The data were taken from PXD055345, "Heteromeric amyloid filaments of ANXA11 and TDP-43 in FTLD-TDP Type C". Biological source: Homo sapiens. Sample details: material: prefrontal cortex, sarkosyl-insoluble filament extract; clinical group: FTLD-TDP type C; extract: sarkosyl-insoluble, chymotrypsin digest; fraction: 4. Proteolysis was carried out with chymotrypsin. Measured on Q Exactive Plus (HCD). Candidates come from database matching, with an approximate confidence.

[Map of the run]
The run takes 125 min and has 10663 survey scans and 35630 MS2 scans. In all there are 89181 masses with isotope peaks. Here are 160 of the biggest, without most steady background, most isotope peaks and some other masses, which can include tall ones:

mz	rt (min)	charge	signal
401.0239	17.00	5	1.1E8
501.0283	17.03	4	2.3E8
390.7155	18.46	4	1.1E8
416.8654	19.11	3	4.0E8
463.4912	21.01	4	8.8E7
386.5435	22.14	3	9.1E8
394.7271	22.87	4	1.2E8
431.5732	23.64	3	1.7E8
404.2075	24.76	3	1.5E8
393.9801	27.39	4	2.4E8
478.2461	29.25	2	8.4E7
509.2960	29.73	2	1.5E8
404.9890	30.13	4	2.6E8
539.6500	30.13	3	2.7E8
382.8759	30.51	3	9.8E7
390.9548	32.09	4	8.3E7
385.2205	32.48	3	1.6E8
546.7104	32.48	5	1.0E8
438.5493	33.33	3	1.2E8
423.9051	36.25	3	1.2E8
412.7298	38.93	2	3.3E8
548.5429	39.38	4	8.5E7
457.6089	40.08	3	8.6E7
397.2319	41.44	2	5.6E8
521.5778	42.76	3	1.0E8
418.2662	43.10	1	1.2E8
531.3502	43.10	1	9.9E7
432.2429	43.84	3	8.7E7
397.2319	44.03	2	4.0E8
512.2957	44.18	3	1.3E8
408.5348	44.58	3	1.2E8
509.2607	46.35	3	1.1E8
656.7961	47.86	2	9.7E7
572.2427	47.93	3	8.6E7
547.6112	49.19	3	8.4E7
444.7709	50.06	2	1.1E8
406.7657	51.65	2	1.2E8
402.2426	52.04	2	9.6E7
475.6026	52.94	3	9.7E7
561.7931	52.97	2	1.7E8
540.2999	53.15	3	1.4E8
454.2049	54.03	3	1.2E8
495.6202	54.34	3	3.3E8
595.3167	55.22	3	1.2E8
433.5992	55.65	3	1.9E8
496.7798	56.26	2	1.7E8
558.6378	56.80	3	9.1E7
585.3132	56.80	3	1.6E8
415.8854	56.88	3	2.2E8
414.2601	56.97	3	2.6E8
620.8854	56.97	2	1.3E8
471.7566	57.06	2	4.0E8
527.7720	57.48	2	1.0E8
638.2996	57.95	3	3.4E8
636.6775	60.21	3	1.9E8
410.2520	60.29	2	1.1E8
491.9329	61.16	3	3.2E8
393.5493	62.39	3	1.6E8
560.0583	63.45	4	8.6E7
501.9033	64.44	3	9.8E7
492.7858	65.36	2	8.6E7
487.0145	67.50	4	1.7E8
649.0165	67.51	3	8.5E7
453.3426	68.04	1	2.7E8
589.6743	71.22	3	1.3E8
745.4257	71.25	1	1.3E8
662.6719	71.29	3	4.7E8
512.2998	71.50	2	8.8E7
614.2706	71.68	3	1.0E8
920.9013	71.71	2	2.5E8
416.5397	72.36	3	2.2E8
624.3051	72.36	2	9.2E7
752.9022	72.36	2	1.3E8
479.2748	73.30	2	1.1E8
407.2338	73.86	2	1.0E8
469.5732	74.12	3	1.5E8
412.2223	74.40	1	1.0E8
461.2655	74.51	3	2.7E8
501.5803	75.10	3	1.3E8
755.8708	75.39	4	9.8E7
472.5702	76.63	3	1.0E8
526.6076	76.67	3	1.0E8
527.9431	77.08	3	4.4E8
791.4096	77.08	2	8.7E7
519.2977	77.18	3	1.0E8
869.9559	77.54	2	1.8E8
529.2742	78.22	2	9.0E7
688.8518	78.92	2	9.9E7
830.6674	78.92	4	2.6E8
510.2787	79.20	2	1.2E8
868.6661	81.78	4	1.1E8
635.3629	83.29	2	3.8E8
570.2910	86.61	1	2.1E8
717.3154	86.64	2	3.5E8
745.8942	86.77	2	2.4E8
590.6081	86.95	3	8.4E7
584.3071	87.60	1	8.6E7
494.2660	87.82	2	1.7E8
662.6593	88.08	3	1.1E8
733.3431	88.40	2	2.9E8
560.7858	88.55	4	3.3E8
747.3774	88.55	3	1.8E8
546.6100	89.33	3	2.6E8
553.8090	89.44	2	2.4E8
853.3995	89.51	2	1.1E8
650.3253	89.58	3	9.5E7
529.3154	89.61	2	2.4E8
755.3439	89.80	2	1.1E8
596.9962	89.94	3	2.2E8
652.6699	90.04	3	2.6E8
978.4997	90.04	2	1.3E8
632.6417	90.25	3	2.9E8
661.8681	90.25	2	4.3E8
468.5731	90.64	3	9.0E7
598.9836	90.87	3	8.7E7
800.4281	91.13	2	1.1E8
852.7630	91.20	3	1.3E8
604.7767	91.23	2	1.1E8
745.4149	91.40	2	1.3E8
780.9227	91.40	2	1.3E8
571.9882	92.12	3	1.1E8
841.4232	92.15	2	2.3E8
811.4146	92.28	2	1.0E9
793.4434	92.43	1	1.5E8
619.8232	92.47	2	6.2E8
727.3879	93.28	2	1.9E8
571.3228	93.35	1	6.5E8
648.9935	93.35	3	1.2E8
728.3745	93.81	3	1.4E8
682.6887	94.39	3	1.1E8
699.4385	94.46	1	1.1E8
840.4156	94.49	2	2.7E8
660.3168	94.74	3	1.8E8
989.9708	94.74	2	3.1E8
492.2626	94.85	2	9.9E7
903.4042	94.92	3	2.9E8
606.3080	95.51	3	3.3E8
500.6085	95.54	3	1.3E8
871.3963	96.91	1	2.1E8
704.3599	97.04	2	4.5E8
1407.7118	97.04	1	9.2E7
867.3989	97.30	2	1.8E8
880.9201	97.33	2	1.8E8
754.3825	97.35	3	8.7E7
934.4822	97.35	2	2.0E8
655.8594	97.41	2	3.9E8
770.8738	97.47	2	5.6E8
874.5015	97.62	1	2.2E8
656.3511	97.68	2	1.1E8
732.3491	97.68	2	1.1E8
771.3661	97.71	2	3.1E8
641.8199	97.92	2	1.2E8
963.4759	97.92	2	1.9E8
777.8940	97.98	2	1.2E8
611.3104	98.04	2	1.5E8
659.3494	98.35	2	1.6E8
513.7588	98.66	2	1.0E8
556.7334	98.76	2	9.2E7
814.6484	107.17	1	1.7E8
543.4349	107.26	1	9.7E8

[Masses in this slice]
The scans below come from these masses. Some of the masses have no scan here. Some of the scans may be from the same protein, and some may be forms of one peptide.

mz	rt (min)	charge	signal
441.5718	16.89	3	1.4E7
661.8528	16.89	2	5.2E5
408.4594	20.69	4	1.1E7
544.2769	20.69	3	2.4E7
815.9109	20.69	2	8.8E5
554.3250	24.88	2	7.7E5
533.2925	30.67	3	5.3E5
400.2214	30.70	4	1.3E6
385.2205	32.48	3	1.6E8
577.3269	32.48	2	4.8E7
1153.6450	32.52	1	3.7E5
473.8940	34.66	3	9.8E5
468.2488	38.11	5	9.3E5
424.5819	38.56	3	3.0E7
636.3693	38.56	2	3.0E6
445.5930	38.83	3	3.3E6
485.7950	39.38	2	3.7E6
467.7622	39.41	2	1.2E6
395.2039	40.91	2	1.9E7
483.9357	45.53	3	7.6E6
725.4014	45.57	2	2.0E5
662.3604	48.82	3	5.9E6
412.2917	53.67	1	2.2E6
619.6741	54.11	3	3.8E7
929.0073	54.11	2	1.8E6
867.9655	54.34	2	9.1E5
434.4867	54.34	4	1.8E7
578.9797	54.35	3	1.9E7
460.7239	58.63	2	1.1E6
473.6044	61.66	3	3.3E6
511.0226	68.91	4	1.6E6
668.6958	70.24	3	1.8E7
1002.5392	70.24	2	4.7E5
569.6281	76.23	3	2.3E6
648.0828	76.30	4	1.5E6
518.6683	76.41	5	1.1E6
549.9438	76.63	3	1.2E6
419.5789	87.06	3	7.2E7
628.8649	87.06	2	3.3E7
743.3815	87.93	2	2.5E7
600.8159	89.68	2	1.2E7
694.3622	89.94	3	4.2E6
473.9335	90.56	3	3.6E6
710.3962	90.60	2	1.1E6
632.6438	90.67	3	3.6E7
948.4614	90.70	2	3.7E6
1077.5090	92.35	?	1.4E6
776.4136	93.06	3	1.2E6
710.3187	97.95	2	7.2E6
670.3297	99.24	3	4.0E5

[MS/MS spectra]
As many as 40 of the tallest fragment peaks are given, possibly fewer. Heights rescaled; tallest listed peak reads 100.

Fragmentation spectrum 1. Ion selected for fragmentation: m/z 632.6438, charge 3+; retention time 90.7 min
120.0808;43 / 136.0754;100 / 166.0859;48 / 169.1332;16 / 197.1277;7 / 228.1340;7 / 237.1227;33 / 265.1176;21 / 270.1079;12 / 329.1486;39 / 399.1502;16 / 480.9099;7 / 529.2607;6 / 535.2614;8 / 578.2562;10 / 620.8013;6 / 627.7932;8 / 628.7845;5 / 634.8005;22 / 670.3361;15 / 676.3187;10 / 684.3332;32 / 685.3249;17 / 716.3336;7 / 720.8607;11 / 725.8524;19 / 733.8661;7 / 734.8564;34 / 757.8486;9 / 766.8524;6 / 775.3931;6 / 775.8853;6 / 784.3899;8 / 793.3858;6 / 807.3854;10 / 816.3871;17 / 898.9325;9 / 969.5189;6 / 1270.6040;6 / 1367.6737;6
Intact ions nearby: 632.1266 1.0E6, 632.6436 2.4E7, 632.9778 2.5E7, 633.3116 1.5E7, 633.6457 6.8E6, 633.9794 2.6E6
ID: VPGDEPREKMDLVTYF (0.90)
Annotation:
ion	m/z
imm F	120.0808
imm Y	136.0754
y1	166.0859
a2	169.1332
b2	197.1277
int TY-CO	237.1227
int TY	265.1176
int PGD	270.1079
y2	329.1486
int PGDE	399.1502
y4	529.2607
b11(2+)	627.7932
b12(2+)	684.3332
b13(2+)	733.8661
b14-H2O(2+)	775.3931
b14(2+)	784.3899
y15(2+)	898.9325

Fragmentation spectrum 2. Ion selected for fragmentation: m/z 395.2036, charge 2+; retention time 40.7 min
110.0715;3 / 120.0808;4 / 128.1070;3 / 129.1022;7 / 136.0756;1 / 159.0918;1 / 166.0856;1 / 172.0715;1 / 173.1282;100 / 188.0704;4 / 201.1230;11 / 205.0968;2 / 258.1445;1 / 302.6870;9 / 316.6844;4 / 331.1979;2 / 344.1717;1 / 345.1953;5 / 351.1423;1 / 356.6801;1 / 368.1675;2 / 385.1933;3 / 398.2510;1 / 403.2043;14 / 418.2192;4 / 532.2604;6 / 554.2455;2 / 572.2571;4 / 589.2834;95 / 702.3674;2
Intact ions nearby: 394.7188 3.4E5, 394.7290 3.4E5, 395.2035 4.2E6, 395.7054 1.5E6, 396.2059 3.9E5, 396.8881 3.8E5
ID: SLGNGRW (0.99)
Annotation:
ion	m/z
imm W	159.0918
int GN	172.0715
a2	173.1282
b2	201.1230
y1	205.0968
b3	258.1445
y2-NH3	344.1717
int GNGR	385.1933
y3	418.2192
y4	532.2604
y5-NH3	572.2571
y5	589.2834
y6	702.3674

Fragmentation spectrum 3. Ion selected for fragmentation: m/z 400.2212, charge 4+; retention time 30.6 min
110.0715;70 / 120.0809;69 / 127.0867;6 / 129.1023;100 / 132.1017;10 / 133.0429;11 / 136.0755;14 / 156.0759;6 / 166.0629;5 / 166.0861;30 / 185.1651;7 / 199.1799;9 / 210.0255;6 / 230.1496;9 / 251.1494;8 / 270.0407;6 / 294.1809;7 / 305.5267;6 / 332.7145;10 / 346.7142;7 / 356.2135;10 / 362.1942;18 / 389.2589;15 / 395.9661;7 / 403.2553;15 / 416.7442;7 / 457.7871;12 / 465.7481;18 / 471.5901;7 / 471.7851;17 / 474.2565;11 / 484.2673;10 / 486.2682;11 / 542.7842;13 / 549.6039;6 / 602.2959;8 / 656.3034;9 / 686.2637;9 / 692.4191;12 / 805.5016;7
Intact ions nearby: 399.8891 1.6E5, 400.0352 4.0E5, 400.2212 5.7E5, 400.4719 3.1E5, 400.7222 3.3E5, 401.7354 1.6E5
ID: GKRPPGVLHC(cam)TTKF (0.90)
Annotation:
ion	m/z
imm H	110.0715
imm F	120.0809
imm C(cam)	133.0429
y1	166.0861
int TK	230.1496
int LH	251.1494
y2	294.1809
b7(2+)	346.7142
parent-NH3(4+)	395.9661
b8(2+)	403.2553
y12(3+)	471.5901
b9(2+)	471.7851
y5	656.3034
b7	692.4191
b8	805.5016

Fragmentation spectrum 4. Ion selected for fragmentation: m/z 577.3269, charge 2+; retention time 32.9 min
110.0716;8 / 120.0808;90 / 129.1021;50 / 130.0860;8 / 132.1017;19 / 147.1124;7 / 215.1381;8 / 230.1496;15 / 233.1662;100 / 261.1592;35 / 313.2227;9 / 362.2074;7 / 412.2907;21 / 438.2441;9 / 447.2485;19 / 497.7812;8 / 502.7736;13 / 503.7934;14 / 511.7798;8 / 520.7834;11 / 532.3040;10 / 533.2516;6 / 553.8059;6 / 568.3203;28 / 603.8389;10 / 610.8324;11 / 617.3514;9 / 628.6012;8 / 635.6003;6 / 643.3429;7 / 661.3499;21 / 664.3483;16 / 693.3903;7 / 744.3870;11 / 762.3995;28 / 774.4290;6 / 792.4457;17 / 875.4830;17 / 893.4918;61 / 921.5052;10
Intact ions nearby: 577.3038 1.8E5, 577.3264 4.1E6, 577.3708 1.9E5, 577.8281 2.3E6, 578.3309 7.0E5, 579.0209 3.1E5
ID: FLTKKSSETL (0.99)
Annotation:
ion	m/z
imm F	120.0808
y1	132.1017
y2-H2O	215.1381
int TK	230.1496
a2	233.1662
b2	261.1592
b3	362.2074
y8-H2O(2+)	438.2441
y8(2+)	447.2485
b9-H2O(2+)	502.7736
y9(2+)	503.7934
b9(2+)	511.7798
parent-H2O(2+)	568.3203
y6	664.3483
y7-H2O	774.4290
y8-H2O	875.4830
y8	893.4918
b8	921.5052

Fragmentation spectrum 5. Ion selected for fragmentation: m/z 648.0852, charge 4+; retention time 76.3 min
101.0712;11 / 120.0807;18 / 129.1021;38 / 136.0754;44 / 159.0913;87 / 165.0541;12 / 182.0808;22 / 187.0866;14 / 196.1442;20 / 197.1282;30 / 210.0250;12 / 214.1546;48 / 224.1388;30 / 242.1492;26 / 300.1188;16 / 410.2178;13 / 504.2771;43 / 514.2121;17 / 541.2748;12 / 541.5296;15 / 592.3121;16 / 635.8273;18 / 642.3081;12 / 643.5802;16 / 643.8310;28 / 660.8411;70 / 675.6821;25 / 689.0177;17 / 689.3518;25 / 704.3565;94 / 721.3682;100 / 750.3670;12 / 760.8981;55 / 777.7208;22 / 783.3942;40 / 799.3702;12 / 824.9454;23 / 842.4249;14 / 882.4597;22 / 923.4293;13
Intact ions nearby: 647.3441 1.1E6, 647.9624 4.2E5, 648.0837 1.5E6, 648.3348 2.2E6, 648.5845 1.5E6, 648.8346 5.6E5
ID: QLWPSDVDKLSPTDNLPRGSRAH (0.90)
Annotation:
ion	m/z
a1	101.0712
imm W	159.0913
a2	214.1546
b2-H2O	224.1388
b2	242.1492
int PSD	300.1188
b3-H2O	410.2178
y9(2+)	504.2771
int PSDVD	514.2121
y20(4+)	541.2748
y20(4+)+i	541.5296
int PSDVDK	642.3081
parent-H2O(4+)	643.5802
parent-NH3(4+)	643.8310
y12(2+)	660.8411
y19(3+)	689.0177
y19(3+)+i	689.3518
y13(2+)	704.3565
y20(3+)	721.3682
y14(2+)	760.8981
y21(3+)	783.3942
y15(2+)	824.9454
y16(2+)	882.4597
b8-H2O	923.4293

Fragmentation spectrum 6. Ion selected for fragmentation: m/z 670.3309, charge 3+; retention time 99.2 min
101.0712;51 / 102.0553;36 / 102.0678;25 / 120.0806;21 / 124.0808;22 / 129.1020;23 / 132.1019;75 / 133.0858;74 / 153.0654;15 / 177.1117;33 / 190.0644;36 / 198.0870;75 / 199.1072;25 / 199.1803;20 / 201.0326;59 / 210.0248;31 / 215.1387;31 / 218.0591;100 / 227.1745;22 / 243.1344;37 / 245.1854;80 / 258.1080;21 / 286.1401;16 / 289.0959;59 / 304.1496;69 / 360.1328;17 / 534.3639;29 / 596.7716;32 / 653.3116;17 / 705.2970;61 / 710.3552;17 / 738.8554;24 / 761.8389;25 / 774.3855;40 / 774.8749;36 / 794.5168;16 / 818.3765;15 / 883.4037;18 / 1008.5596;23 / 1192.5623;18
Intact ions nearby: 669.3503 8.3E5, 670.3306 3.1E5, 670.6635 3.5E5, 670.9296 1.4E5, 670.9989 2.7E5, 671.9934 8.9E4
ID: GC(cam)AADVEAVQTGLDLLEIL plus a sodium ion in place of a proton (+21.982 Da), site not determined (0.40)
Annotation:
ion	m/z
imm Q	101.0712
imm E	102.0553
y1	132.1019
a2	190.0644
b2	218.0591
y2-H2O	227.1745
y2	245.1854
int AAD	258.1080
int ADV	286.1401
b3	289.0959
b4	360.1328
y9	1008.5596

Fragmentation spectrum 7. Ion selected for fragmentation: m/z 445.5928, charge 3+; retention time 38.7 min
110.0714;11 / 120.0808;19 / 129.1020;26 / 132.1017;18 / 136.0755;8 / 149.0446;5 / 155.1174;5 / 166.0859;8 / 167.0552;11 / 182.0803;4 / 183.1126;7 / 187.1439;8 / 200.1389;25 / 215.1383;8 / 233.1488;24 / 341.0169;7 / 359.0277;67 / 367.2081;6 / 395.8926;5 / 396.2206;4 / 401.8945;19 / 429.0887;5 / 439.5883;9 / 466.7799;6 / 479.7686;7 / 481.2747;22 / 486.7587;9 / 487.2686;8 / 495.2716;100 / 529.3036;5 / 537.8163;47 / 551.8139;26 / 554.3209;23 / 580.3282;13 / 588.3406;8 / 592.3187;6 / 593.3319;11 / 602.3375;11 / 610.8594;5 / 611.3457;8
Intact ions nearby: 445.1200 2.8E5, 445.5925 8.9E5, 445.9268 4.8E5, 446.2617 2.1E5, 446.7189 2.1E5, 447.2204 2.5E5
ID: NLPRGSRAHITL (0.90)
Annotation:
ion	m/z
imm H	110.0714
y1	132.1017
a2	200.1389
y2-H2O	215.1383
y2	233.1488
parent-H2O(3+)	439.5883
b9-NH3(2+)	486.7587
b9(2+)	495.2716
b10(2+)	551.8139
b11-H2O(2+)	593.3319
b11(2+)	602.3375
y11(2+)	610.8594

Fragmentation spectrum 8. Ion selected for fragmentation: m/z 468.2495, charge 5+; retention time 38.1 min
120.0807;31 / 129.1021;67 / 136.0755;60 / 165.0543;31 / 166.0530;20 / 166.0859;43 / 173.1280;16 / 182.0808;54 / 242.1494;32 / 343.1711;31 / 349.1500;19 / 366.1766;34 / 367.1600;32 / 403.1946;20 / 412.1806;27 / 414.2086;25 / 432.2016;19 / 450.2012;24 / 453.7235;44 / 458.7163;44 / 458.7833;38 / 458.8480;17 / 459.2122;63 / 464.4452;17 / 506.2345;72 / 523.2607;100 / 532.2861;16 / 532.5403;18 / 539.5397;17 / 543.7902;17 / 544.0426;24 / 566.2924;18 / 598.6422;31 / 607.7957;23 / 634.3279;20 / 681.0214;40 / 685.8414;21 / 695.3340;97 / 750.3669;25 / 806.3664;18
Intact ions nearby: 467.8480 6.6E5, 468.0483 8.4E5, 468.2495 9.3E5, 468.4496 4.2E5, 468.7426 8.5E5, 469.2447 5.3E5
ID: RQEKGGSRGEEVGELSRGKLY as its M+2 isotope (0.90)
Annotation:
ion	m/z
imm Y	136.0755
y1	182.0808
int RGE	343.1711
b3	414.2086
parent-NH3(5+)	464.4452
y17(3+)	598.6422
b11(2+)	607.7957
b19(3+)	681.0214
b13(2+)	685.8414
b14(2+)	750.3669

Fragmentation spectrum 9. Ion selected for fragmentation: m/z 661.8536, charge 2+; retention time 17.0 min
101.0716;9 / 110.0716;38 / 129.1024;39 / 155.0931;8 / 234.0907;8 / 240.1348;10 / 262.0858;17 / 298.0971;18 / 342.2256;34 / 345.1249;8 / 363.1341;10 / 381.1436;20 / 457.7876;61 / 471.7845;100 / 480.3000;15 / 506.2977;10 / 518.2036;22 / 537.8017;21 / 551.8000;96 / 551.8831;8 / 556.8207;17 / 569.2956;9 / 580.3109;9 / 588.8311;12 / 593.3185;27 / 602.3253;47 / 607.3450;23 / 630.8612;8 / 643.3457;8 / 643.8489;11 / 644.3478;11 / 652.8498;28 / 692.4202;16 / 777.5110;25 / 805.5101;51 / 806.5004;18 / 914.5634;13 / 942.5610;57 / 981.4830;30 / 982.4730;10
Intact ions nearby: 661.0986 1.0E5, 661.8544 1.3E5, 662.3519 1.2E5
Compared with scan 3, this peptide measures about 275.16 Da lighter. Shared peaks include scan 3's b7, b8 and b9(2+). Shifted by that mass: scan 3's y5 to 381.1436 (y3 here).
ID: GKRPPGVLHC(cam)TT (0.99)
Annotation:
ion	m/z
imm H	110.0716
int C(cam)T-CO	234.0907
int C(cam)T	262.0858
int HC(cam)	298.0971
b3	342.2256
y3-H2O	363.1341
y3	381.1436
b9(2+)	471.7845
y4	518.2036
b10(2+)	551.8000
y10(2+)	569.2956
b11-H2O(2+)	593.3185
b11(2+)	602.3253
parent-H2O(2+)	652.8498
b7	692.4202
a8	777.5110
b8	805.5101
a9	914.5634
b9	942.5610
y9	981.4830

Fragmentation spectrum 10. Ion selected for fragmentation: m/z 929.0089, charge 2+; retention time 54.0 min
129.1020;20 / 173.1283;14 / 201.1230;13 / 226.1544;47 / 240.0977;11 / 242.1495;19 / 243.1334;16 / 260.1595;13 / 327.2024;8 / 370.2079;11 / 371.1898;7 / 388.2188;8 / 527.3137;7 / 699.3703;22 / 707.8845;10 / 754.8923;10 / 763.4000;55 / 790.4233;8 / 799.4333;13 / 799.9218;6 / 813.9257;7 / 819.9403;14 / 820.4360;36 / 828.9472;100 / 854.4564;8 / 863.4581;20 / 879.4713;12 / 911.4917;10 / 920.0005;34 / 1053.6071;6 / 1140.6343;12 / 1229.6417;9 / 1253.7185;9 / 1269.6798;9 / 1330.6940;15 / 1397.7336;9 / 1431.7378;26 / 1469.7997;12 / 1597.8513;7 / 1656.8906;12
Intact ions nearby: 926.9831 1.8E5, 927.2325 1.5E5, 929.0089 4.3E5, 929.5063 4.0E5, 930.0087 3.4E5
ID: VTPKTTGARVELSEQQL (0.99)
Annotation:
ion	m/z
a2	173.1283
b2	201.1230
int PK	226.1544
y2-H2O	242.1495
y2-NH3	243.1334
y2	260.1595
int TPK	327.2024
y3-H2O	370.2079
y3-NH3	371.1898
y3	388.2188
b5	527.3137
y6-H2O	699.3703
b15-H2O(2+)	790.4233
b15(2+)	799.4333
y15-H2O(2+)	819.9403
y15-NH3(2+)	820.4360
y15(2+)	828.9472
b16-H2O(2+)	854.4564
b16(2+)	863.4581
y16(2+)	879.4713
parent-H2O(2+)	920.0005
b11	1140.6343
y11	1229.6417
b12	1253.7185
y12	1330.6940
y13	1431.7378
b14	1469.7997
b15	1597.8513
y15	1656.8906

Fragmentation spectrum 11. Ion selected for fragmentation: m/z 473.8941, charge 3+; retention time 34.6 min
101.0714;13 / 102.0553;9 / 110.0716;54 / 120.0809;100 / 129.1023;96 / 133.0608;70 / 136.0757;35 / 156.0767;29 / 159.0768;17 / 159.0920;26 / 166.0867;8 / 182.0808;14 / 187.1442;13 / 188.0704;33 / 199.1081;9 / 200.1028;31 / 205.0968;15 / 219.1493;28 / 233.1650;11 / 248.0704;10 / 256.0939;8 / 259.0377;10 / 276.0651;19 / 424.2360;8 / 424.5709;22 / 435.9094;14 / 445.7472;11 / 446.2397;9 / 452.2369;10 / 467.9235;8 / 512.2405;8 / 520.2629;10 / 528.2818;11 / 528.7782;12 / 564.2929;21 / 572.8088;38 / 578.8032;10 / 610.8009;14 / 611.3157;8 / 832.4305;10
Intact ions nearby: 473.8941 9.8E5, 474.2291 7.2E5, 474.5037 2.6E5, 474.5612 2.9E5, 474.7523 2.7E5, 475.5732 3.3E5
ID: DC(cam)AQLKEKNQW (0.90)
Annotation:
ion	m/z
imm Q	101.0714
imm E	102.0553
imm W	159.0920
y1	205.0968
a2	248.0704
b2	276.0651
y8-H2O(2+)	528.2818
y8-NH3(2+)	528.7782
y9-NH3(2+)	564.2929
y9(2+)	572.8088
y6	832.4305

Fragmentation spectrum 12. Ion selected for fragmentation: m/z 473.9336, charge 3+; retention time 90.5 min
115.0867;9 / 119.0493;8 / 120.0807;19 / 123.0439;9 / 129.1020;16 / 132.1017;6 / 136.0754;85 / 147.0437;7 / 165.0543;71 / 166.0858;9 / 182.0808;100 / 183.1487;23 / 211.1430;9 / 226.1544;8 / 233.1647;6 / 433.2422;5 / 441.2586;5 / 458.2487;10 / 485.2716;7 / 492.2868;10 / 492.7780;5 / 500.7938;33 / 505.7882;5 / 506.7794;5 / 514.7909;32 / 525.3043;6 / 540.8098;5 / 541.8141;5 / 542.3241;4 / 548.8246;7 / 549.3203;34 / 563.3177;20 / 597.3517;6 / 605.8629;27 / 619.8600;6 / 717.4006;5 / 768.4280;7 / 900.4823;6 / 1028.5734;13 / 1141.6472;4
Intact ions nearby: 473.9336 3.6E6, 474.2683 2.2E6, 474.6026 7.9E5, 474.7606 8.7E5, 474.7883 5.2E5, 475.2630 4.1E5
ID: KPGLEKDFLPLY (0.99)
Annotation:
ion	m/z
imm F	120.0807
imm Y	136.0754
y1	182.0808
int LP-CO	183.1487
int LP	211.1430
b2	226.1544
b8(2+)	458.2487
b9-H2O(2+)	505.7882
b9(2+)	514.7909
b5	525.3043
b10(2+)	563.3177
b11(2+)	619.8600
b7	768.4280
b9	1028.5734

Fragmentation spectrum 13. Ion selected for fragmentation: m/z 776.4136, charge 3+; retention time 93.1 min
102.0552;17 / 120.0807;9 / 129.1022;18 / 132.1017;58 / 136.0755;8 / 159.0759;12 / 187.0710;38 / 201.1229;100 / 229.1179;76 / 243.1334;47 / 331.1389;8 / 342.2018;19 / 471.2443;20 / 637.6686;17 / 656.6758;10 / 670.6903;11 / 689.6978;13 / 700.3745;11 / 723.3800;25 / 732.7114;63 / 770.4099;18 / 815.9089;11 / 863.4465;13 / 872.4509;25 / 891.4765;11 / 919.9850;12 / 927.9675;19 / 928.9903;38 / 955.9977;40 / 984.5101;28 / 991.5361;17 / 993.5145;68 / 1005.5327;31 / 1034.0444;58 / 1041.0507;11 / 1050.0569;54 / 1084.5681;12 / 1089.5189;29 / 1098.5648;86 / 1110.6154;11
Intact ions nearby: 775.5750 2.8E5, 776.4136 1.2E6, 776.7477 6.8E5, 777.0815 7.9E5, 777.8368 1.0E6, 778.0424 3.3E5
ID: DLLEILRQEKGGSRGEEVGEL (0.99)
Annotation:
ion	m/z
imm E	102.0552
y1	132.1017
int GE-CO	159.0759
int GE	187.0710
a2	201.1229
b2	229.1179
y2-H2O	243.1334
b3	342.2018
b4	471.2443
y19(3+)	700.3745
parent-H2O(3+)	770.4099
y15(2+)	815.9089
y16-H2O(2+)	863.4465
y16(2+)	872.4509
b16(2+)	891.4765
y17-H2O(2+)	919.9850
y17(2+)	928.9903
b17(2+)	955.9977
y18-H2O(2+)	984.5101
y18(2+)	993.5145
b18(2+)	1005.5327
b19(2+)	1034.0444
y19-H2O(2+)	1041.0507
y19(2+)	1050.0569
y11	1089.5189
b20(2+)	1098.5648
b9	1110.6154

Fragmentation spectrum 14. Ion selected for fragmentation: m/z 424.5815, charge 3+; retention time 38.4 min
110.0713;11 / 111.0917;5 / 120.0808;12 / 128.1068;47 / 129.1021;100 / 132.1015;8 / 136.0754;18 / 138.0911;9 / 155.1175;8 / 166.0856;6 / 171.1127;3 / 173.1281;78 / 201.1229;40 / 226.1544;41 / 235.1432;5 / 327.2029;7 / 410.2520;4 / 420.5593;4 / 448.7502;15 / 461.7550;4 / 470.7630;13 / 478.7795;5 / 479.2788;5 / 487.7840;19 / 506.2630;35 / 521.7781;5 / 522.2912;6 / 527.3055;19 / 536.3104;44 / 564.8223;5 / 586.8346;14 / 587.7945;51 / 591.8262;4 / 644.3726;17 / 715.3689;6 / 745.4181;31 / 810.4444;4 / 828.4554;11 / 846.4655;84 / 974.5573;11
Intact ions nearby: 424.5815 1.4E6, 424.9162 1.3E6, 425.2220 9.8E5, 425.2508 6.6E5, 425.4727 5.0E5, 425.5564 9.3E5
Compared with scan 10, the neutral mass is about 585.28 Da lighter. The peaks in common include scan 10's b2. Shifted by that mass, divided by the ion's charge: scan 10's y11 to 644.3726 (y6 here), y12 to 745.4181 (y7 here), y13 to 846.4655 (y8 here), y15(2+) to 536.3104 (y10(2+) here), y16(2+) to 586.8346 (y11(2+) here).
ID: VTPKTTGARVEL (0.99)
Annotation:
ion	m/z
y1	132.1015
a2	173.1281
b2	201.1229
int PK	226.1544
int TPK	327.2029
y9-H2O(2+)	478.7795
y9-H2O(2+)+i	479.2788
y9(2+)	487.7840
y10-H2O(2+)	527.3055
y10(2+)	536.3104
y11(2+)	586.8346
y6	644.3726
y7	745.4181
y8-H2O	828.4554
y8	846.4655
y9	974.5573

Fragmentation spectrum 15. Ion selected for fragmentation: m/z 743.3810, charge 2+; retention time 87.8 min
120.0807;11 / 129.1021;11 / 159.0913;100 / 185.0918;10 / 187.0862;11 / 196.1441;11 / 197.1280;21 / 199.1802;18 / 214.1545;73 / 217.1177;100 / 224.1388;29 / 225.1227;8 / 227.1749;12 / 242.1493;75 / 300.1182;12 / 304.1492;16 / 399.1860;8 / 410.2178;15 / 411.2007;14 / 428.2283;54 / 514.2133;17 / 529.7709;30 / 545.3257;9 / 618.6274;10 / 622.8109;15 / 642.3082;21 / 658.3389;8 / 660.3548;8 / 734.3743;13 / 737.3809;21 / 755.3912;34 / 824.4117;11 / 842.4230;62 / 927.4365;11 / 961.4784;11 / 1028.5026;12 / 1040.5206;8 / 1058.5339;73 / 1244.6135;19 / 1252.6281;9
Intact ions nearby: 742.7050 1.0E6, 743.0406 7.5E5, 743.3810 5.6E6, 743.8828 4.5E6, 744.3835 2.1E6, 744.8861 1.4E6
ID: QLWPSDVDKLSPT (0.99)
Annotation:
ion	m/z
imm W	159.0913
int PS	185.0918
a2	214.1545
y2	217.1177
b2-H2O	224.1388
b2-NH3	225.1227
b2	242.1493
int PSD	300.1182
y3	304.1492
int PSDV	399.1860
b3-H2O	410.2178
b3-NH3	411.2007
b3	428.2283
int PSDVD	514.2133
y10(2+)	529.7709
y5	545.3257
y11(2+)	622.8109
int PSDVDK	642.3082
y6	660.3548
parent-H2O(2+)	734.3743
y9	961.4784
y10-H2O	1040.5206
y10	1058.5339
y11	1244.6135
b11-NH3	1252.6281

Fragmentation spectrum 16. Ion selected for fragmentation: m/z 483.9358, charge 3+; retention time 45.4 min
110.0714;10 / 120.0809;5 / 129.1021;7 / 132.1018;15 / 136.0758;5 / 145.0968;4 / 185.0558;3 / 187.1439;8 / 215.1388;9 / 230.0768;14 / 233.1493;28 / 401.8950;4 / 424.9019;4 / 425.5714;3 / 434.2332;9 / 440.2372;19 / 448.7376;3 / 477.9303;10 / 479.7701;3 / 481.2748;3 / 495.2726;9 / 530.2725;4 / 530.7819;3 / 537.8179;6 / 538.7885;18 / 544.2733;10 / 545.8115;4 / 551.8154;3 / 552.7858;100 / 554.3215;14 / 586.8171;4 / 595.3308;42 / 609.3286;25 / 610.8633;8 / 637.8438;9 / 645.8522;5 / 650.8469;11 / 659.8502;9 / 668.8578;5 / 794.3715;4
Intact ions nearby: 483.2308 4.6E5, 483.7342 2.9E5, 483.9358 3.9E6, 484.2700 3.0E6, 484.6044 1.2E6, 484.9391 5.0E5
Compared with scan 7, this peptide measures about 115.03 Da heavier. The peaks in common include scan 7's y1, y2 and y11(2+). Moved by the same mass, divided by the ion's charge: scan 7's b9(2+) to 552.7858 (b10(2+) here), b10(2+) to 609.3286 (b11(2+) here), b11(2+) to 659.8502 (b12(2+) here).
ID: DNLPRGSRAHITL (0.90)
Annotation:
ion	m/z
imm H	110.0714
y1	132.1018
y2-H2O	215.1388
b2	230.0768
y2	233.1493
b8(2+)	448.7376
parent-H2O(3+)	477.9303
b10-NH3(2+)	544.2733
y10-NH3(2+)	545.8115
b10(2+)	552.7858
b11(2+)	609.3286
y11(2+)	610.8633
b12-H2O(2+)	650.8469
b12(2+)	659.8502

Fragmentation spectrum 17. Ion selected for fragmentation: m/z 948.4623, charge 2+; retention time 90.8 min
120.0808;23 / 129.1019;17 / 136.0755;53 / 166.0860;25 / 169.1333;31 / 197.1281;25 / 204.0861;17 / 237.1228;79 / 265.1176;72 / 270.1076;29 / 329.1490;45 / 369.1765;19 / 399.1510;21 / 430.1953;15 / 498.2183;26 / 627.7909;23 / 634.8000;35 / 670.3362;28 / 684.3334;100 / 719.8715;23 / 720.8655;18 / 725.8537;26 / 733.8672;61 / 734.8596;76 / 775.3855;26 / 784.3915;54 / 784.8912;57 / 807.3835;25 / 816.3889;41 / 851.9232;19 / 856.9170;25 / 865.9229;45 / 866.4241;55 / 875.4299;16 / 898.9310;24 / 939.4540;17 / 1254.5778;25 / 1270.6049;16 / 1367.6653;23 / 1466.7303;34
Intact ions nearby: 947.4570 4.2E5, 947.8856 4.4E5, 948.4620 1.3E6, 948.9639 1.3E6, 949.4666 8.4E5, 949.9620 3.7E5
Same neutral mass as scan 1, at another charge and at about the same time. Recurring here: that scan's b2, b11(2+), b12(2+), b13(2+), b14(2+), y1, y2 and y15(2+).
ID: VPGDEPREKMDLVTYF (0.99)
Annotation:
ion	m/z
imm F	120.0808
imm Y	136.0755
y1	166.0860
a2	169.1333
b2	197.1281
int TY-CO	237.1228
int TY	265.1176
int PGD	270.1076
y2	329.1490
b4	369.1765
int PGDE	399.1510
y3	430.1953
b5	498.2183
b11(2+)	627.7909
b12(2+)	684.3334
b13(2+)	733.8672
b14-H2O(2+)	775.3855
b14(2+)	784.3915
b14(2+)+i	784.8912
b15-H2O(2+)	856.9170
b15(2+)	865.9229
b15(2+)+i	866.4241
y15(2+)	898.9310
parent-H2O(2+)	939.4540
b11	1254.5778
b12	1367.6653
b13	1466.7303

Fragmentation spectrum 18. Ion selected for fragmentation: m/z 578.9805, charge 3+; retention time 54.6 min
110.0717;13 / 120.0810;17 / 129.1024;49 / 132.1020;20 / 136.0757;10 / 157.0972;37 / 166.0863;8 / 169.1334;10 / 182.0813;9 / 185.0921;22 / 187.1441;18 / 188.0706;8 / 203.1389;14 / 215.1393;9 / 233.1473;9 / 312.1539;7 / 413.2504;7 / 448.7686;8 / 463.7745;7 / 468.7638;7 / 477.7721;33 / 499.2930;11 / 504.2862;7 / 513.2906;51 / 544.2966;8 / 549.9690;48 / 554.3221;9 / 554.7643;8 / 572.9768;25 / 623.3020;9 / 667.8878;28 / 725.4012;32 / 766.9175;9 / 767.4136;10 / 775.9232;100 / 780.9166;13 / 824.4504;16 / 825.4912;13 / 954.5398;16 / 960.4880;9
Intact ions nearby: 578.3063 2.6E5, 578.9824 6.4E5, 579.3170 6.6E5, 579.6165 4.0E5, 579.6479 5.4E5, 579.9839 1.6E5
ID: SPTDNLPRGSRAHITL (0.90)
Annotation:
ion	m/z
imm H	110.0717
y1	132.1020
a2	157.0972
b2	185.0921
y2-H2O	215.1393
y2	233.1473
y15(3+)	549.9690
parent-H2O(3+)	572.9768
y12(2+)	667.8878
y13(2+)	725.4012
y14-H2O(2+)	766.9175
y14-NH3(2+)	767.4136
y14(2+)	775.9232
y15(2+)	824.4504

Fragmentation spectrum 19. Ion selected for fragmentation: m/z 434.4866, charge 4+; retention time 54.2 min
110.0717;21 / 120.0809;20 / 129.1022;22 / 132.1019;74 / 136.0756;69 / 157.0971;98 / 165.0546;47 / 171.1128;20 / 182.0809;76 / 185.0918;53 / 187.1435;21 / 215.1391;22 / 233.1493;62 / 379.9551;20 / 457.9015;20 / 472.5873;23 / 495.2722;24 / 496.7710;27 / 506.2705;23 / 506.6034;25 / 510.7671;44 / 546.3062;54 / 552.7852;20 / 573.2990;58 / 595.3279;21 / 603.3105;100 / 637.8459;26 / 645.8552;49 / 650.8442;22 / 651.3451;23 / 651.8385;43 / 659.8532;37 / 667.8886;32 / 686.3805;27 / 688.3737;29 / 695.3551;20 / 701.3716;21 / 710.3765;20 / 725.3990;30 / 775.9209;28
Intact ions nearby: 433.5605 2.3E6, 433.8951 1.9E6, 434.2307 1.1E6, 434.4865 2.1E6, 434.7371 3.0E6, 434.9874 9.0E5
The same neutral mass as scan 18, at another charge and at about the same time. Shared peaks include scan 18's b2, y1, y2, y12(2+), y13(2+) and y14(2+).
ID: SPTDNLPRGSRAHITL (0.90)
Annotation:
ion	m/z
imm H	110.0717
y1	132.1019
a2	157.0971
b2	185.0918
y2-H2O	215.1391
y2	233.1493
y12(2+)	667.8886
b13(2+)	695.3551
y13(2+)	725.3990
y14(2+)	775.9209

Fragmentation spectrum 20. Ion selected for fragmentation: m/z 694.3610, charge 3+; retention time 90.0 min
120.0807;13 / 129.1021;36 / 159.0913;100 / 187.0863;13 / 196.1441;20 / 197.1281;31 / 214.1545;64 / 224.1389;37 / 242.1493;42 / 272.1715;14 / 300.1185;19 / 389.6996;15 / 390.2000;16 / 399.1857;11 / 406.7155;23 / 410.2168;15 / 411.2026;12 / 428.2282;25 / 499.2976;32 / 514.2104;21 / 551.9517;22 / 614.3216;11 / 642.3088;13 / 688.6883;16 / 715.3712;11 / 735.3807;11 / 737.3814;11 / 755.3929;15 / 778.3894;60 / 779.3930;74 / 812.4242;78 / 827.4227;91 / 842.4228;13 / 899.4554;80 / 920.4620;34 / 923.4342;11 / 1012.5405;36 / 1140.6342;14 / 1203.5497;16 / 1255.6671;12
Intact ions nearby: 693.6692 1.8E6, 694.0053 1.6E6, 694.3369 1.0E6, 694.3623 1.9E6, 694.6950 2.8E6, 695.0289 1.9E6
Compared with scan 5, this peptide measures about 508.25 Da lighter. Shared peaks include scan 5's b2. Moved by the same mass, divided by the ion's charge: that scan's y12(2+) to 406.7155 (y7(2+) here), y20(3+) to 551.9517 (y15(3+) here).
ID: QLWPSDVDKLSPTDNLPR (0.99)
Annotation:
ion	m/z
imm W	159.0913
a2	214.1545
b2-H2O	224.1389
b2	242.1493
y2	272.1715
int PSD	300.1185
int PSDV	399.1857
y7(2+)	406.7155
b3-H2O	410.2168
b3-NH3	411.2026
b3	428.2282
y4	499.2976
int PSDVD	514.2104
y15(3+)	551.9517
y5	614.3216
int PSDVDK	642.3088
parent-NH3(3+)	688.6883
y6	715.3712
y13(2+)	735.3807
y7	812.4242
y15(2+)	827.4227
y8	899.4554
y16(2+)	920.4620
y9	1012.5405
y10	1140.6342
y11	1255.6671

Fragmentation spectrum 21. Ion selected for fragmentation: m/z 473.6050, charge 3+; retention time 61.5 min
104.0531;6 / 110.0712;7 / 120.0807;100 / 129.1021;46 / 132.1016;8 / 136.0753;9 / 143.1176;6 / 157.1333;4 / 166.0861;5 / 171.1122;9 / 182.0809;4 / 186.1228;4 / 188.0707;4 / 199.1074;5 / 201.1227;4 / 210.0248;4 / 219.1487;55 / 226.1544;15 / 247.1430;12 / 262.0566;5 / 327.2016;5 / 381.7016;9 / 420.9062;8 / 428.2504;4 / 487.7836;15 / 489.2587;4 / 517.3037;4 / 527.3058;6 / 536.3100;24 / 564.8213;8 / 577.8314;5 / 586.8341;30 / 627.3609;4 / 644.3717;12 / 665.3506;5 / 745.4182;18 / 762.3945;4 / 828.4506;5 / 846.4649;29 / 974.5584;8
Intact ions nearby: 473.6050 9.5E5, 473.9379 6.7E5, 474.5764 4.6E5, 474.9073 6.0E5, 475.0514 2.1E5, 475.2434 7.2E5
Against scan 14, the neutral mass is about 147.07 Da heavier. Recurring here: scan 14's y1, y6, y7, y8, y9, y9(2+), y10(2+) and y11(2+).
ID: FVTPKTTGARVEL (0.99)
Annotation:
ion	m/z
imm F	120.0807
y1	132.1016
int TP-CO	171.1122
int TP	199.1074
int VT	201.1227
a2	219.1487
int PK	226.1544
b2	247.1430
int TPK	327.2016
int TPKT	428.2504
y9(2+)	487.7836
y10-H2O(2+)	527.3058
y10(2+)	536.3100
y11-H2O(2+)	577.8314
y11(2+)	586.8341
y12-H2O(2+)	627.3609
y6	644.3717
y7	745.4182
y8-H2O	828.4506
y8	846.4649
y9	974.5584

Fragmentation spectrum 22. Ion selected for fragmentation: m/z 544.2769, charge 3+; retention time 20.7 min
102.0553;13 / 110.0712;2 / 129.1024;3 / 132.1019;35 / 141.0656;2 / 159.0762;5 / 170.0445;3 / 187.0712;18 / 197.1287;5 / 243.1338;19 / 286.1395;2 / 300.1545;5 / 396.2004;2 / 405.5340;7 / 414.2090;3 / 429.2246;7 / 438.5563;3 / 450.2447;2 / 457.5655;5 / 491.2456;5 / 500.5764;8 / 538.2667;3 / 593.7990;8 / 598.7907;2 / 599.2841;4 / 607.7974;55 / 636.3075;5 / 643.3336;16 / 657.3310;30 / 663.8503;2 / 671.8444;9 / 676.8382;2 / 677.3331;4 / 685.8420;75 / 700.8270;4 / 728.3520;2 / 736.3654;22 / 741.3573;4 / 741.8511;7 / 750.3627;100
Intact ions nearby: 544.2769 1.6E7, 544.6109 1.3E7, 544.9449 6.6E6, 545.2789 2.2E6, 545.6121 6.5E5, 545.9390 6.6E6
Relative to scan 13, this peptide measures about 696.41 Da lighter. Recurring here: scan 13's y1. Shifted by that mass, divided by the ion's charge: that scan's b9 to 414.2090 (b3 here), b17(2+) to 607.7974 (b11(2+) here), b18(2+) to 657.3310 (b12(2+) here), b19(2+) to 685.8420 (b13(2+) here), b20(2+) to 750.3627 (b14(2+) here).
ID: RQEKGGSRGEEVGEL (0.90)
Annotation:
ion	m/z
imm E	102.0553
y1	132.1019
int GE-CO	159.0762
int GE	187.0712
y2-H2O	243.1338
int EVG	286.1395
y3-H2O	300.1545
b3-H2O	396.2004
b3	414.2090
b8(2+)	450.2447
b11-H2O(2+)	598.7907
b11-NH3(2+)	599.2841
b11(2+)	607.7974
b12(2+)	657.3310
b13-H2O(2+)	676.8382
b13-NH3(2+)	677.3331
b13(2+)	685.8420
b14-H2O(2+)	741.3573
b14-NH3(2+)	741.8511
b14(2+)	750.3627

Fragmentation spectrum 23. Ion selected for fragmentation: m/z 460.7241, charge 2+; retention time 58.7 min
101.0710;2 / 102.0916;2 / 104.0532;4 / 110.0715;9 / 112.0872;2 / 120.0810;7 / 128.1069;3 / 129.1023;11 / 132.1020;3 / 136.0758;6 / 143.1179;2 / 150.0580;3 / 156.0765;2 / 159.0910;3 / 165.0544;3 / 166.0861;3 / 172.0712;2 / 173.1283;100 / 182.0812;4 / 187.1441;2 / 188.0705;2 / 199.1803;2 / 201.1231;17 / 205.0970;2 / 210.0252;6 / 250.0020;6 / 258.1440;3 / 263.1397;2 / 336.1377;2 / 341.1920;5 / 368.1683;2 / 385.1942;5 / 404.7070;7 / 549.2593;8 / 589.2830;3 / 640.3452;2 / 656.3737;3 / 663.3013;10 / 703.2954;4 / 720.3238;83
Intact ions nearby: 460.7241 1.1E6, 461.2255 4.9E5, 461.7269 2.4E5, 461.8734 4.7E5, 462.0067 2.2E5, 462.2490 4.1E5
Compared with scan 2, the neutral mass is about 131.04 Da heavier. Recurring here: scan 2's b2 and b3. Moved by the same mass: that scan's y1 to 336.1377 (y2 here), y3 to 549.2593 (y4 here), y4 to 663.3013 (y5 here), y5 to 720.3238 (y6 here).
ID: SLGNGRWM (0.99)
Annotation:
ion	m/z
imm M	104.0532
imm R-NH3	112.0872
y1	150.0580
imm W	159.0910
int GN	172.0712
a2	173.1283
b2	201.1231
b3	258.1440
y2	336.1377
int GNGR	385.1942
y4	549.2593
y5	663.3013
y6-NH3	703.2954
y6	720.3238

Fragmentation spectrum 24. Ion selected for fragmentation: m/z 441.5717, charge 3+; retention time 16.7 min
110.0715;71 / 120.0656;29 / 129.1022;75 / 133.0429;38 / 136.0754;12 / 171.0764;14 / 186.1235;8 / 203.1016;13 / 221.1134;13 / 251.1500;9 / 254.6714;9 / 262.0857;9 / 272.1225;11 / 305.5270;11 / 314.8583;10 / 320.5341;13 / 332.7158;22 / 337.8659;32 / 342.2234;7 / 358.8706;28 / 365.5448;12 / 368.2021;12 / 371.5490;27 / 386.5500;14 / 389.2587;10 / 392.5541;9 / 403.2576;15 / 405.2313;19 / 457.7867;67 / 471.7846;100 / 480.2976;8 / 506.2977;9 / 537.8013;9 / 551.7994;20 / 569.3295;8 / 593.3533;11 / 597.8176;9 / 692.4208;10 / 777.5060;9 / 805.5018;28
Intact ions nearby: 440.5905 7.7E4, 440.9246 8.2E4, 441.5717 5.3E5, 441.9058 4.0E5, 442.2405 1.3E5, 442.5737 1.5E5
The same neutral mass as scan 9, in a different charge state and at about the same time. The peaks in common include that scan's b3, b7, b8, b9(2+) and b10(2+).
ID: GKRPPGVLHC(cam)TT (0.99)
Annotation:
ion	m/z
imm H	110.0715
y1	120.0656
imm C(cam)	133.0429
b2	186.1235
y2-H2O	203.1016
y2	221.1134
b3	342.2234
b8(2+)	403.2576
b9(2+)	471.7846
b10(2+)	551.7994
b6	593.3533
b7	692.4208
a8	777.5060
b8	805.5018

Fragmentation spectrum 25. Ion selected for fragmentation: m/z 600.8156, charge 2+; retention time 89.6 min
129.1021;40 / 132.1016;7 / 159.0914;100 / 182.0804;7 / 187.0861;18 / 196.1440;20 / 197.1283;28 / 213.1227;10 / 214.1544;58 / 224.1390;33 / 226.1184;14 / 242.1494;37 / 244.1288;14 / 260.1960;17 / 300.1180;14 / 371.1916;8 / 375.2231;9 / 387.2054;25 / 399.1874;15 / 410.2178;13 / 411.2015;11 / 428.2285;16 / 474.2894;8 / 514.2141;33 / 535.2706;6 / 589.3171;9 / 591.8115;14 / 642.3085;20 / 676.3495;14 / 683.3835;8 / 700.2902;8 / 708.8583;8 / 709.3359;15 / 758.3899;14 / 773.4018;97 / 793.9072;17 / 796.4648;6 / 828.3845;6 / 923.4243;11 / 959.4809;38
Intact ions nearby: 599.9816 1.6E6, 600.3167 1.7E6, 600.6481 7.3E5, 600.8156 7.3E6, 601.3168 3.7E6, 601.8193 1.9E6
Compared with scan 15, the neutral mass is about 285.13 Da lighter. The peaks in common include that scan's b2 and b3. Shifted by that mass, divided by the ion's charge: that scan's y5 to 260.1960 (y2 here), y6 to 375.2231 (y3 here), y9 to 676.3495 (y6 here), y10 to 773.4018 (y7 here), y10(2+) to 387.2054 (y7(2+) here).
ID: QLWPSDVDKL (0.99)
Annotation:
ion	m/z
y1	132.1016
imm W	159.0914
a2	214.1544
b2-H2O	224.1390
b2	242.1494
int DK	244.1288
y2	260.1960
int PSD	300.1180
y3	375.2231
y7(2+)	387.2054
int PSDV	399.1874
b3-H2O	410.2178
b3-NH3	411.2015
b3	428.2285
y4	474.2894
int PSDVD	514.2141
b9(2+)	535.2706
y5	589.3171
parent-H2O(2+)	591.8115
int PSDVDK	642.3085
y6	676.3495
b6-H2O	709.3359
y7	773.4018
b8-H2O	923.4243
y8	959.4809

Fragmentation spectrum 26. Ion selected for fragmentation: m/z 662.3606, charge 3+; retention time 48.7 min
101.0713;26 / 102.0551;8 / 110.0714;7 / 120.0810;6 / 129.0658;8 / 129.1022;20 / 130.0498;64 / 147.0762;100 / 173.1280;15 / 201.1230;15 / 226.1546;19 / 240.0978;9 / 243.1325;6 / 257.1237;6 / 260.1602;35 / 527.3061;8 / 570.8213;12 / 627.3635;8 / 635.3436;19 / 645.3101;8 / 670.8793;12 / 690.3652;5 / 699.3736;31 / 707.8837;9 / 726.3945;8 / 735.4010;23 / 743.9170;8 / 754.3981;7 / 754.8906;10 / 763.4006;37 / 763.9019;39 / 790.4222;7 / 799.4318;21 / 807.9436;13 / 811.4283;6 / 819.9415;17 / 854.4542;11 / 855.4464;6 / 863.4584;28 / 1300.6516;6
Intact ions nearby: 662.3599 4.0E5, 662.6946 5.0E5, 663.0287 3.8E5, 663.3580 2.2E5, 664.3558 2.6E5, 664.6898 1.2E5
Against scan 10, the neutral mass is about 128.06 Da heavier. Shared peaks include that scan's b2, b15(2+) and b16(2+).
ID: VTPKTTGARVELSEQQLQ (0.90)
Annotation:
ion	m/z
imm Q	101.0713
imm E	102.0551
y1-H2O	129.0658
y1-NH3	130.0498
y1	147.0762
a2	173.1280
b2	201.1230
int PK	226.1546
y2-NH3	243.1325
int QQ	257.1237
y2	260.1602
b11(2+)	570.8213
b12(2+)	627.3635
b13(2+)	670.8793
b14-H2O(2+)	726.3945
b14(2+)	735.4010
b15-H2O(2+)	790.4222
b15(2+)	799.4318
b16-H2O(2+)	854.4542
b16(2+)	863.4584

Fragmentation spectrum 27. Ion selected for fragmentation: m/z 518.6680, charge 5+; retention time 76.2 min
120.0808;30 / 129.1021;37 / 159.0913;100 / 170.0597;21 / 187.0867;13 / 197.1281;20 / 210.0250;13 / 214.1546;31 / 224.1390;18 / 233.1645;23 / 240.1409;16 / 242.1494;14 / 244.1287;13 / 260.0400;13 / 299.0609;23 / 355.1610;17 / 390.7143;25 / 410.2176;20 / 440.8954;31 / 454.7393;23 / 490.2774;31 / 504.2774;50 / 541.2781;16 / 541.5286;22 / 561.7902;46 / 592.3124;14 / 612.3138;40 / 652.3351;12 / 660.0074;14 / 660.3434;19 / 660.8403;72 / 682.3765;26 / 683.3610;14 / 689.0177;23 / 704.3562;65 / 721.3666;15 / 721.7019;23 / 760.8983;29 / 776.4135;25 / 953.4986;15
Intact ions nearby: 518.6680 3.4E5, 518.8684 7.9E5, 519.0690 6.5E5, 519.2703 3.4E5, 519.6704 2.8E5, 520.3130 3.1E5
The same neutral mass as scan 5, at another charge and at about the same time. Shared peaks include that scan's b2, y9(2+), y12(2+), y13(2+), y14(2+), y19(3+) and y20(3+).
ID: QLWPSDVDKLSPTDNLPRGSRAH (0.99)
Annotation:
ion	m/z
imm W	159.0913
a2	214.1546
b2-H2O	224.1390
b2	242.1494
int DK	244.1287
y7(2+)	390.7143
b3-H2O	410.2176
y12(3+)	440.8954
y9(2+)	504.2774
y10(2+)	561.7902
b5	612.3138
y18(3+)	660.0074
y18(3+)+i	660.3434
y12(2+)	660.8403
y19(3+)	689.0177
y13(2+)	704.3562
y20(3+)	721.3666
y20(3+)+i	721.7019
y14(2+)	760.8983

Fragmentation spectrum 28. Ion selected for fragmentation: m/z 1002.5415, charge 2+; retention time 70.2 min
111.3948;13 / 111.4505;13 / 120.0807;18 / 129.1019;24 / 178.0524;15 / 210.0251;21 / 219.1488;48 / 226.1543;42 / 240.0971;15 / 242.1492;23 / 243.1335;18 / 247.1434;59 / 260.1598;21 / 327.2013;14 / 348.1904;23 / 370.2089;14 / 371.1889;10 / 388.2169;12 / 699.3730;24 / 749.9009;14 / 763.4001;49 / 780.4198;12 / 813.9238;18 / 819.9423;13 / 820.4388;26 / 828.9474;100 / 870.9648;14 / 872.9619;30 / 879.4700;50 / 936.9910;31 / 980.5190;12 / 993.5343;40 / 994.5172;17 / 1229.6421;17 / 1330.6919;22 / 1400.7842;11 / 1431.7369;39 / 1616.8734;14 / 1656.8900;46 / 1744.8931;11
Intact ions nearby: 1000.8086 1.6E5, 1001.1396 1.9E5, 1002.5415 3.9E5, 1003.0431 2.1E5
Relative to scan 10, the neutral mass is about 147.07 Da heavier. Recurring here: scan 10's y2, y3, y11, y12, y13, y15, y15(2+) and y16(2+). Moved by the same mass, divided by the ion's charge: that scan's b2 to 348.1904 (b3 here), b12 to 1400.7842 (b13 here), b15(2+) to 872.9619 (b16(2+) here), b16(2+) to 936.9910 (b17(2+) here).
ID: FVTPKTTGARVELSEQQL (0.99)
Annotation:
ion	m/z
imm F	120.0807
a2	219.1488
int PK	226.1543
y2-H2O	242.1492
y2-NH3	243.1335
b2	247.1434
y2	260.1598
int TPK	327.2013
b3	348.1904
y3-H2O	370.2089
y3-NH3	371.1889
y3	388.2169
y14(2+)	780.4198
y15-H2O(2+)	819.9423
y15-NH3(2+)	820.4388
y15(2+)	828.9474
y16-NH3(2+)	870.9648
b16(2+)	872.9619
y16(2+)	879.4700
b17(2+)	936.9910
parent-H2O(2+)	993.5343
y11	1229.6421
y12	1330.6919
b13	1400.7842
y13	1431.7369
y15	1656.8900

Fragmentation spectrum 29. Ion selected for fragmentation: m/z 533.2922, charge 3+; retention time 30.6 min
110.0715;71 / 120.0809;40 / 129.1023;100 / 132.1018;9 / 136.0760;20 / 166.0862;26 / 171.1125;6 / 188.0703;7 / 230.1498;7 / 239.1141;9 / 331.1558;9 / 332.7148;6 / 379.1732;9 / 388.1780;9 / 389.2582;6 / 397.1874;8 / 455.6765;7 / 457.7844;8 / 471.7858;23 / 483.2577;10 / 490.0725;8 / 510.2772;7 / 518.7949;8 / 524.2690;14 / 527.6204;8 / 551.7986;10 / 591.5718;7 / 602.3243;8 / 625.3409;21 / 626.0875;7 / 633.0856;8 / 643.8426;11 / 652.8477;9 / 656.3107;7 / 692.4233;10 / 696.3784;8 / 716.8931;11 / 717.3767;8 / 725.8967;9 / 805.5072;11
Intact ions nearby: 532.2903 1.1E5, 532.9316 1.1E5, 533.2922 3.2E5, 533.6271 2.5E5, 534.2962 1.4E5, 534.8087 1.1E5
Same neutral mass as scan 3, in a different charge state and at about the same time. Shared peaks include that scan's b7, b8, b9(2+), y1 and y5.
ID: GKRPPGVLHC(cam)TTKF (0.99)
Annotation:
ion	m/z
imm H	110.0715
imm F	120.0809
y1	166.0862
int TK	230.1498
y6-H2O(2+)	388.1780
y6(2+)	397.1874
b9(2+)	471.7858
parent-NH3(3+)	527.6204
b10(2+)	551.7986
b11(2+)	602.3243
b12-H2O(2+)	643.8426
b12(2+)	652.8477
y5	656.3107
b7	692.4233
b13(2+)	716.8931
b8	805.5072

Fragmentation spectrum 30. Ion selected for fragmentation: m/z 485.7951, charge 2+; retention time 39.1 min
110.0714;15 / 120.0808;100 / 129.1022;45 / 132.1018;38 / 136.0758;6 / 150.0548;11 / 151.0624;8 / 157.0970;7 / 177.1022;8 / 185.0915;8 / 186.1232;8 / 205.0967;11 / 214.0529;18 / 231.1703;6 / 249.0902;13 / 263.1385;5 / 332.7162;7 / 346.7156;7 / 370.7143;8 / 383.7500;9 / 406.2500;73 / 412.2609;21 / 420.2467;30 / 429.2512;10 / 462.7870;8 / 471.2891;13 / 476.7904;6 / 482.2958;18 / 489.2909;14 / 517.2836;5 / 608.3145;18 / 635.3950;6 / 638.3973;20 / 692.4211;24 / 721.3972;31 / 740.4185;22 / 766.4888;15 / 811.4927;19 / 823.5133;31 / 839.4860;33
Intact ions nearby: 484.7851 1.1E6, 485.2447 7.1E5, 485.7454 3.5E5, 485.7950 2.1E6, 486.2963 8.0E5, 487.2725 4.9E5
ID: FGKRPPGVL (0.99)
Annotation:
ion	m/z
imm F	120.0808
int GV-CO	129.1022
y1	132.1018
int GV	157.0970
a2	177.1022
int GK	186.1232
b2	205.0967
y2	231.1703
b7(2+)	370.7143
y7(2+)	383.7500
y8(2+)	412.2609
b8(2+)	420.2467
parent-H2O(2+)	476.7904
y5	482.2958
b4	489.2909
y6	638.3973
b7	740.4185
y7	766.4888
a8	811.4927
y8	823.5133
b8	839.4860

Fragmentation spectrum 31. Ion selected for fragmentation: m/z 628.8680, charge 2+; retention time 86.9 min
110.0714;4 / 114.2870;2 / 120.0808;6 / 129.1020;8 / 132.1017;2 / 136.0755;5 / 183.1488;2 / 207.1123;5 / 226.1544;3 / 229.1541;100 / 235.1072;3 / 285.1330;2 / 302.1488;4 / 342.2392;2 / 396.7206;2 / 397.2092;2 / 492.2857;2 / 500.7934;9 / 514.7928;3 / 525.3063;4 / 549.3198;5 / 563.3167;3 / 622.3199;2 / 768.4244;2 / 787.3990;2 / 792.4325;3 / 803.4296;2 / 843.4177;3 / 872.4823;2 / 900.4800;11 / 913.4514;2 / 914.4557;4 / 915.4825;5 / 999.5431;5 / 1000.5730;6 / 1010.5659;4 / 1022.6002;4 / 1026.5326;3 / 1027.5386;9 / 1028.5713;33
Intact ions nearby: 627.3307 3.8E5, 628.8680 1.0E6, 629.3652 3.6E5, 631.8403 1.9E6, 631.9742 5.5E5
Relative to scan 12, the neutral mass is about 163.06 Da lighter. Shared peaks include scan 12's b2, b5, b7, b9, b9(2+) and b10(2+).
ID: KPGLEKDFLPL (0.99)
Annotation:
ion	m/z
imm F	120.0808
y1	132.1017
b2	226.1544
y2	229.1541
y3	342.2392
int PGLE	397.2092
b9(2+)	514.7928
b5	525.3063
b10(2+)	563.3167
b7	768.4244
b8	915.4825
b9-H2O	1010.5659
b9	1028.5713

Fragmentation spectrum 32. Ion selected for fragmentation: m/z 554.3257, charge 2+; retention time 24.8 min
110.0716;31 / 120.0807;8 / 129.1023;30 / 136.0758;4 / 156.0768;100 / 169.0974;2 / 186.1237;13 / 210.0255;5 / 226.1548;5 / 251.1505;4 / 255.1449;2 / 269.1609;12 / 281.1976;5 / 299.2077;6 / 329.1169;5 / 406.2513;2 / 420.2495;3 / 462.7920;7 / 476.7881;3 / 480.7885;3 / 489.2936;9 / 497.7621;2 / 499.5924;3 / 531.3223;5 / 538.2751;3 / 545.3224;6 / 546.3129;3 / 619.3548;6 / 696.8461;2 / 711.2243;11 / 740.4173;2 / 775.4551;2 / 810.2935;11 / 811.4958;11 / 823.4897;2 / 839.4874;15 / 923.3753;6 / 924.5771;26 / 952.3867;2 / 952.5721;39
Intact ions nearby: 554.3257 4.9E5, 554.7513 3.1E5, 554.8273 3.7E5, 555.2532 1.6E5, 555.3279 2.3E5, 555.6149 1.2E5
Relative to scan 30, the neutral mass is about 137.06 Da heavier. Recurring here: that scan's b4, b7, b8 and b8(2+). Shifted by that mass, divided by the ion's charge: scan 30's y1 to 269.1609 (y2 here), y5 to 619.3548 (y6 here), y6 to 775.4551 (y7 here), y8(2+) to 480.7885 (y9(2+) here).
ID: FGKRPPGVLH (0.99)
Annotation:
ion	m/z
imm H	110.0716
imm F	120.0807
y1	156.0768
int GK	186.1237
y2-H2O	251.1505
y2	269.1609
b8(2+)	420.2495
b9(2+)	476.7881
y9(2+)	480.7885
b4	489.2936
parent-H2O(2+)	545.3224
y6	619.3548
b7	740.4173
y7	775.4551
a8	811.4958
b8	839.4874
a9	924.5771
b9	952.5721

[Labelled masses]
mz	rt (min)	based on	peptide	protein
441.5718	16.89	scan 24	GKRPPGVLHC(cam)TT	CNP
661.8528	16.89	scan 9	GKRPPGVLHC(cam)TT	CNP
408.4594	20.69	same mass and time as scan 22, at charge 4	RQEKGGSRGEEVGEL	CNP
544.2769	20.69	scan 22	RQEKGGSRGEEVGEL	CNP
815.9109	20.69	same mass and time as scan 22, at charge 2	RQEKGGSRGEEVGEL	CNP
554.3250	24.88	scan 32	FGKRPPGVLH	CNP
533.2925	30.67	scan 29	GKRPPGVLHC(cam)TTKF	CNP
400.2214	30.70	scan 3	GKRPPGVLHC(cam)TTKF	CNP
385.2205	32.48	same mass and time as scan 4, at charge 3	FLTKKSSETL	CNP
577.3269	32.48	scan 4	FLTKKSSETL	CNP
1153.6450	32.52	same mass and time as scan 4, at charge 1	FLTKKSSETL	CNP
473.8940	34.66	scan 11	DC(cam)AQLKEKNQW	CNP
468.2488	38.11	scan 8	RQEKGGSRGEEVGELSRGKLY as its M+2 isotope	CNP
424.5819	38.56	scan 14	VTPKTTGARVEL	CNP
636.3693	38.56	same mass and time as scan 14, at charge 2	VTPKTTGARVEL	CNP
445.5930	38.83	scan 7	NLPRGSRAHITL	CNP
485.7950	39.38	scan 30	FGKRPPGVL	CNP
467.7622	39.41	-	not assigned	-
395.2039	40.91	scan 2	SLGNGRW	CNP
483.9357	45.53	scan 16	DNLPRGSRAHITL	CNP
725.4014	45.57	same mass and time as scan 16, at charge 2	DNLPRGSRAHITL	CNP
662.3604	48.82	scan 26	VTPKTTGARVELSEQQLQ	CNP
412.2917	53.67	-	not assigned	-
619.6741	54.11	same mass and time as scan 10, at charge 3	VTPKTTGARVELSEQQL	CNP
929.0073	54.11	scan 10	VTPKTTGARVELSEQQL	CNP
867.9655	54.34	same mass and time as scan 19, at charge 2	SPTDNLPRGSRAHITL	CNP
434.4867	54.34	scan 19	SPTDNLPRGSRAHITL	CNP
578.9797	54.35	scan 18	SPTDNLPRGSRAHITL	CNP
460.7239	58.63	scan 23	SLGNGRWM	CNP
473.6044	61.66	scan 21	FVTPKTTGARVEL	CNP
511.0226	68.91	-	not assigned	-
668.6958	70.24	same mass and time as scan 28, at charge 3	FVTPKTTGARVELSEQQL	CNP
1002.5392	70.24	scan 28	FVTPKTTGARVELSEQQL	CNP
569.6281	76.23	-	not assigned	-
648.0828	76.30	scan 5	QLWPSDVDKLSPTDNLPRGSRAH	CNP
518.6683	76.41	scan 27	QLWPSDVDKLSPTDNLPRGSRAH	CNP
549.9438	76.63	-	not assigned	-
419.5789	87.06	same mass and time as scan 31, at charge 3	KPGLEKDFLPL	CNP
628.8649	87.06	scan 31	KPGLEKDFLPL	CNP
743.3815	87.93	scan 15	QLWPSDVDKLSPT	CNP
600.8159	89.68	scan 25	QLWPSDVDKL	CNP
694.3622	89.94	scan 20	QLWPSDVDKLSPTDNLPR	CNP
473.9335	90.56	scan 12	KPGLEKDFLPLY	CNP
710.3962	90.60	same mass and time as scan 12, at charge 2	KPGLEKDFLPLY	CNP
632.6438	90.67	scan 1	VPGDEPREKMDLVTYF	CNP
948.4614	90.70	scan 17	VPGDEPREKMDLVTYF	CNP
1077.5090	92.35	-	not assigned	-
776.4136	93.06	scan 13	DLLEILRQEKGGSRGEEVGEL	CNP
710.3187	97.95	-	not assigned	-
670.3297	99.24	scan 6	GC(cam)AADVEAVQTGLDLLEIL and a sodium ion in place of a proton (+21.982 Da), position not fixed by the fragments (only a guess)	CNP, if the peptide is right

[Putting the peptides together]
- Scans 1, 2, 3, 4, 5, 7, 8, 9, 10, 11, 12, 13, 14, 15, 16, 17, 18, 19, 20, 21, 22, 23, 24, 25, 26, 27, 28, 29, 30, 31 and 32: 26 peptides of 2',3'-cyclic-nucleotide 3'-phosphodiesterase (CNP, P09543). These scans cover residues 157-167, 178-189, 193-202, 227-256, 290-333 and 347-381 of its 421 residues. Scan 6 may belong here too.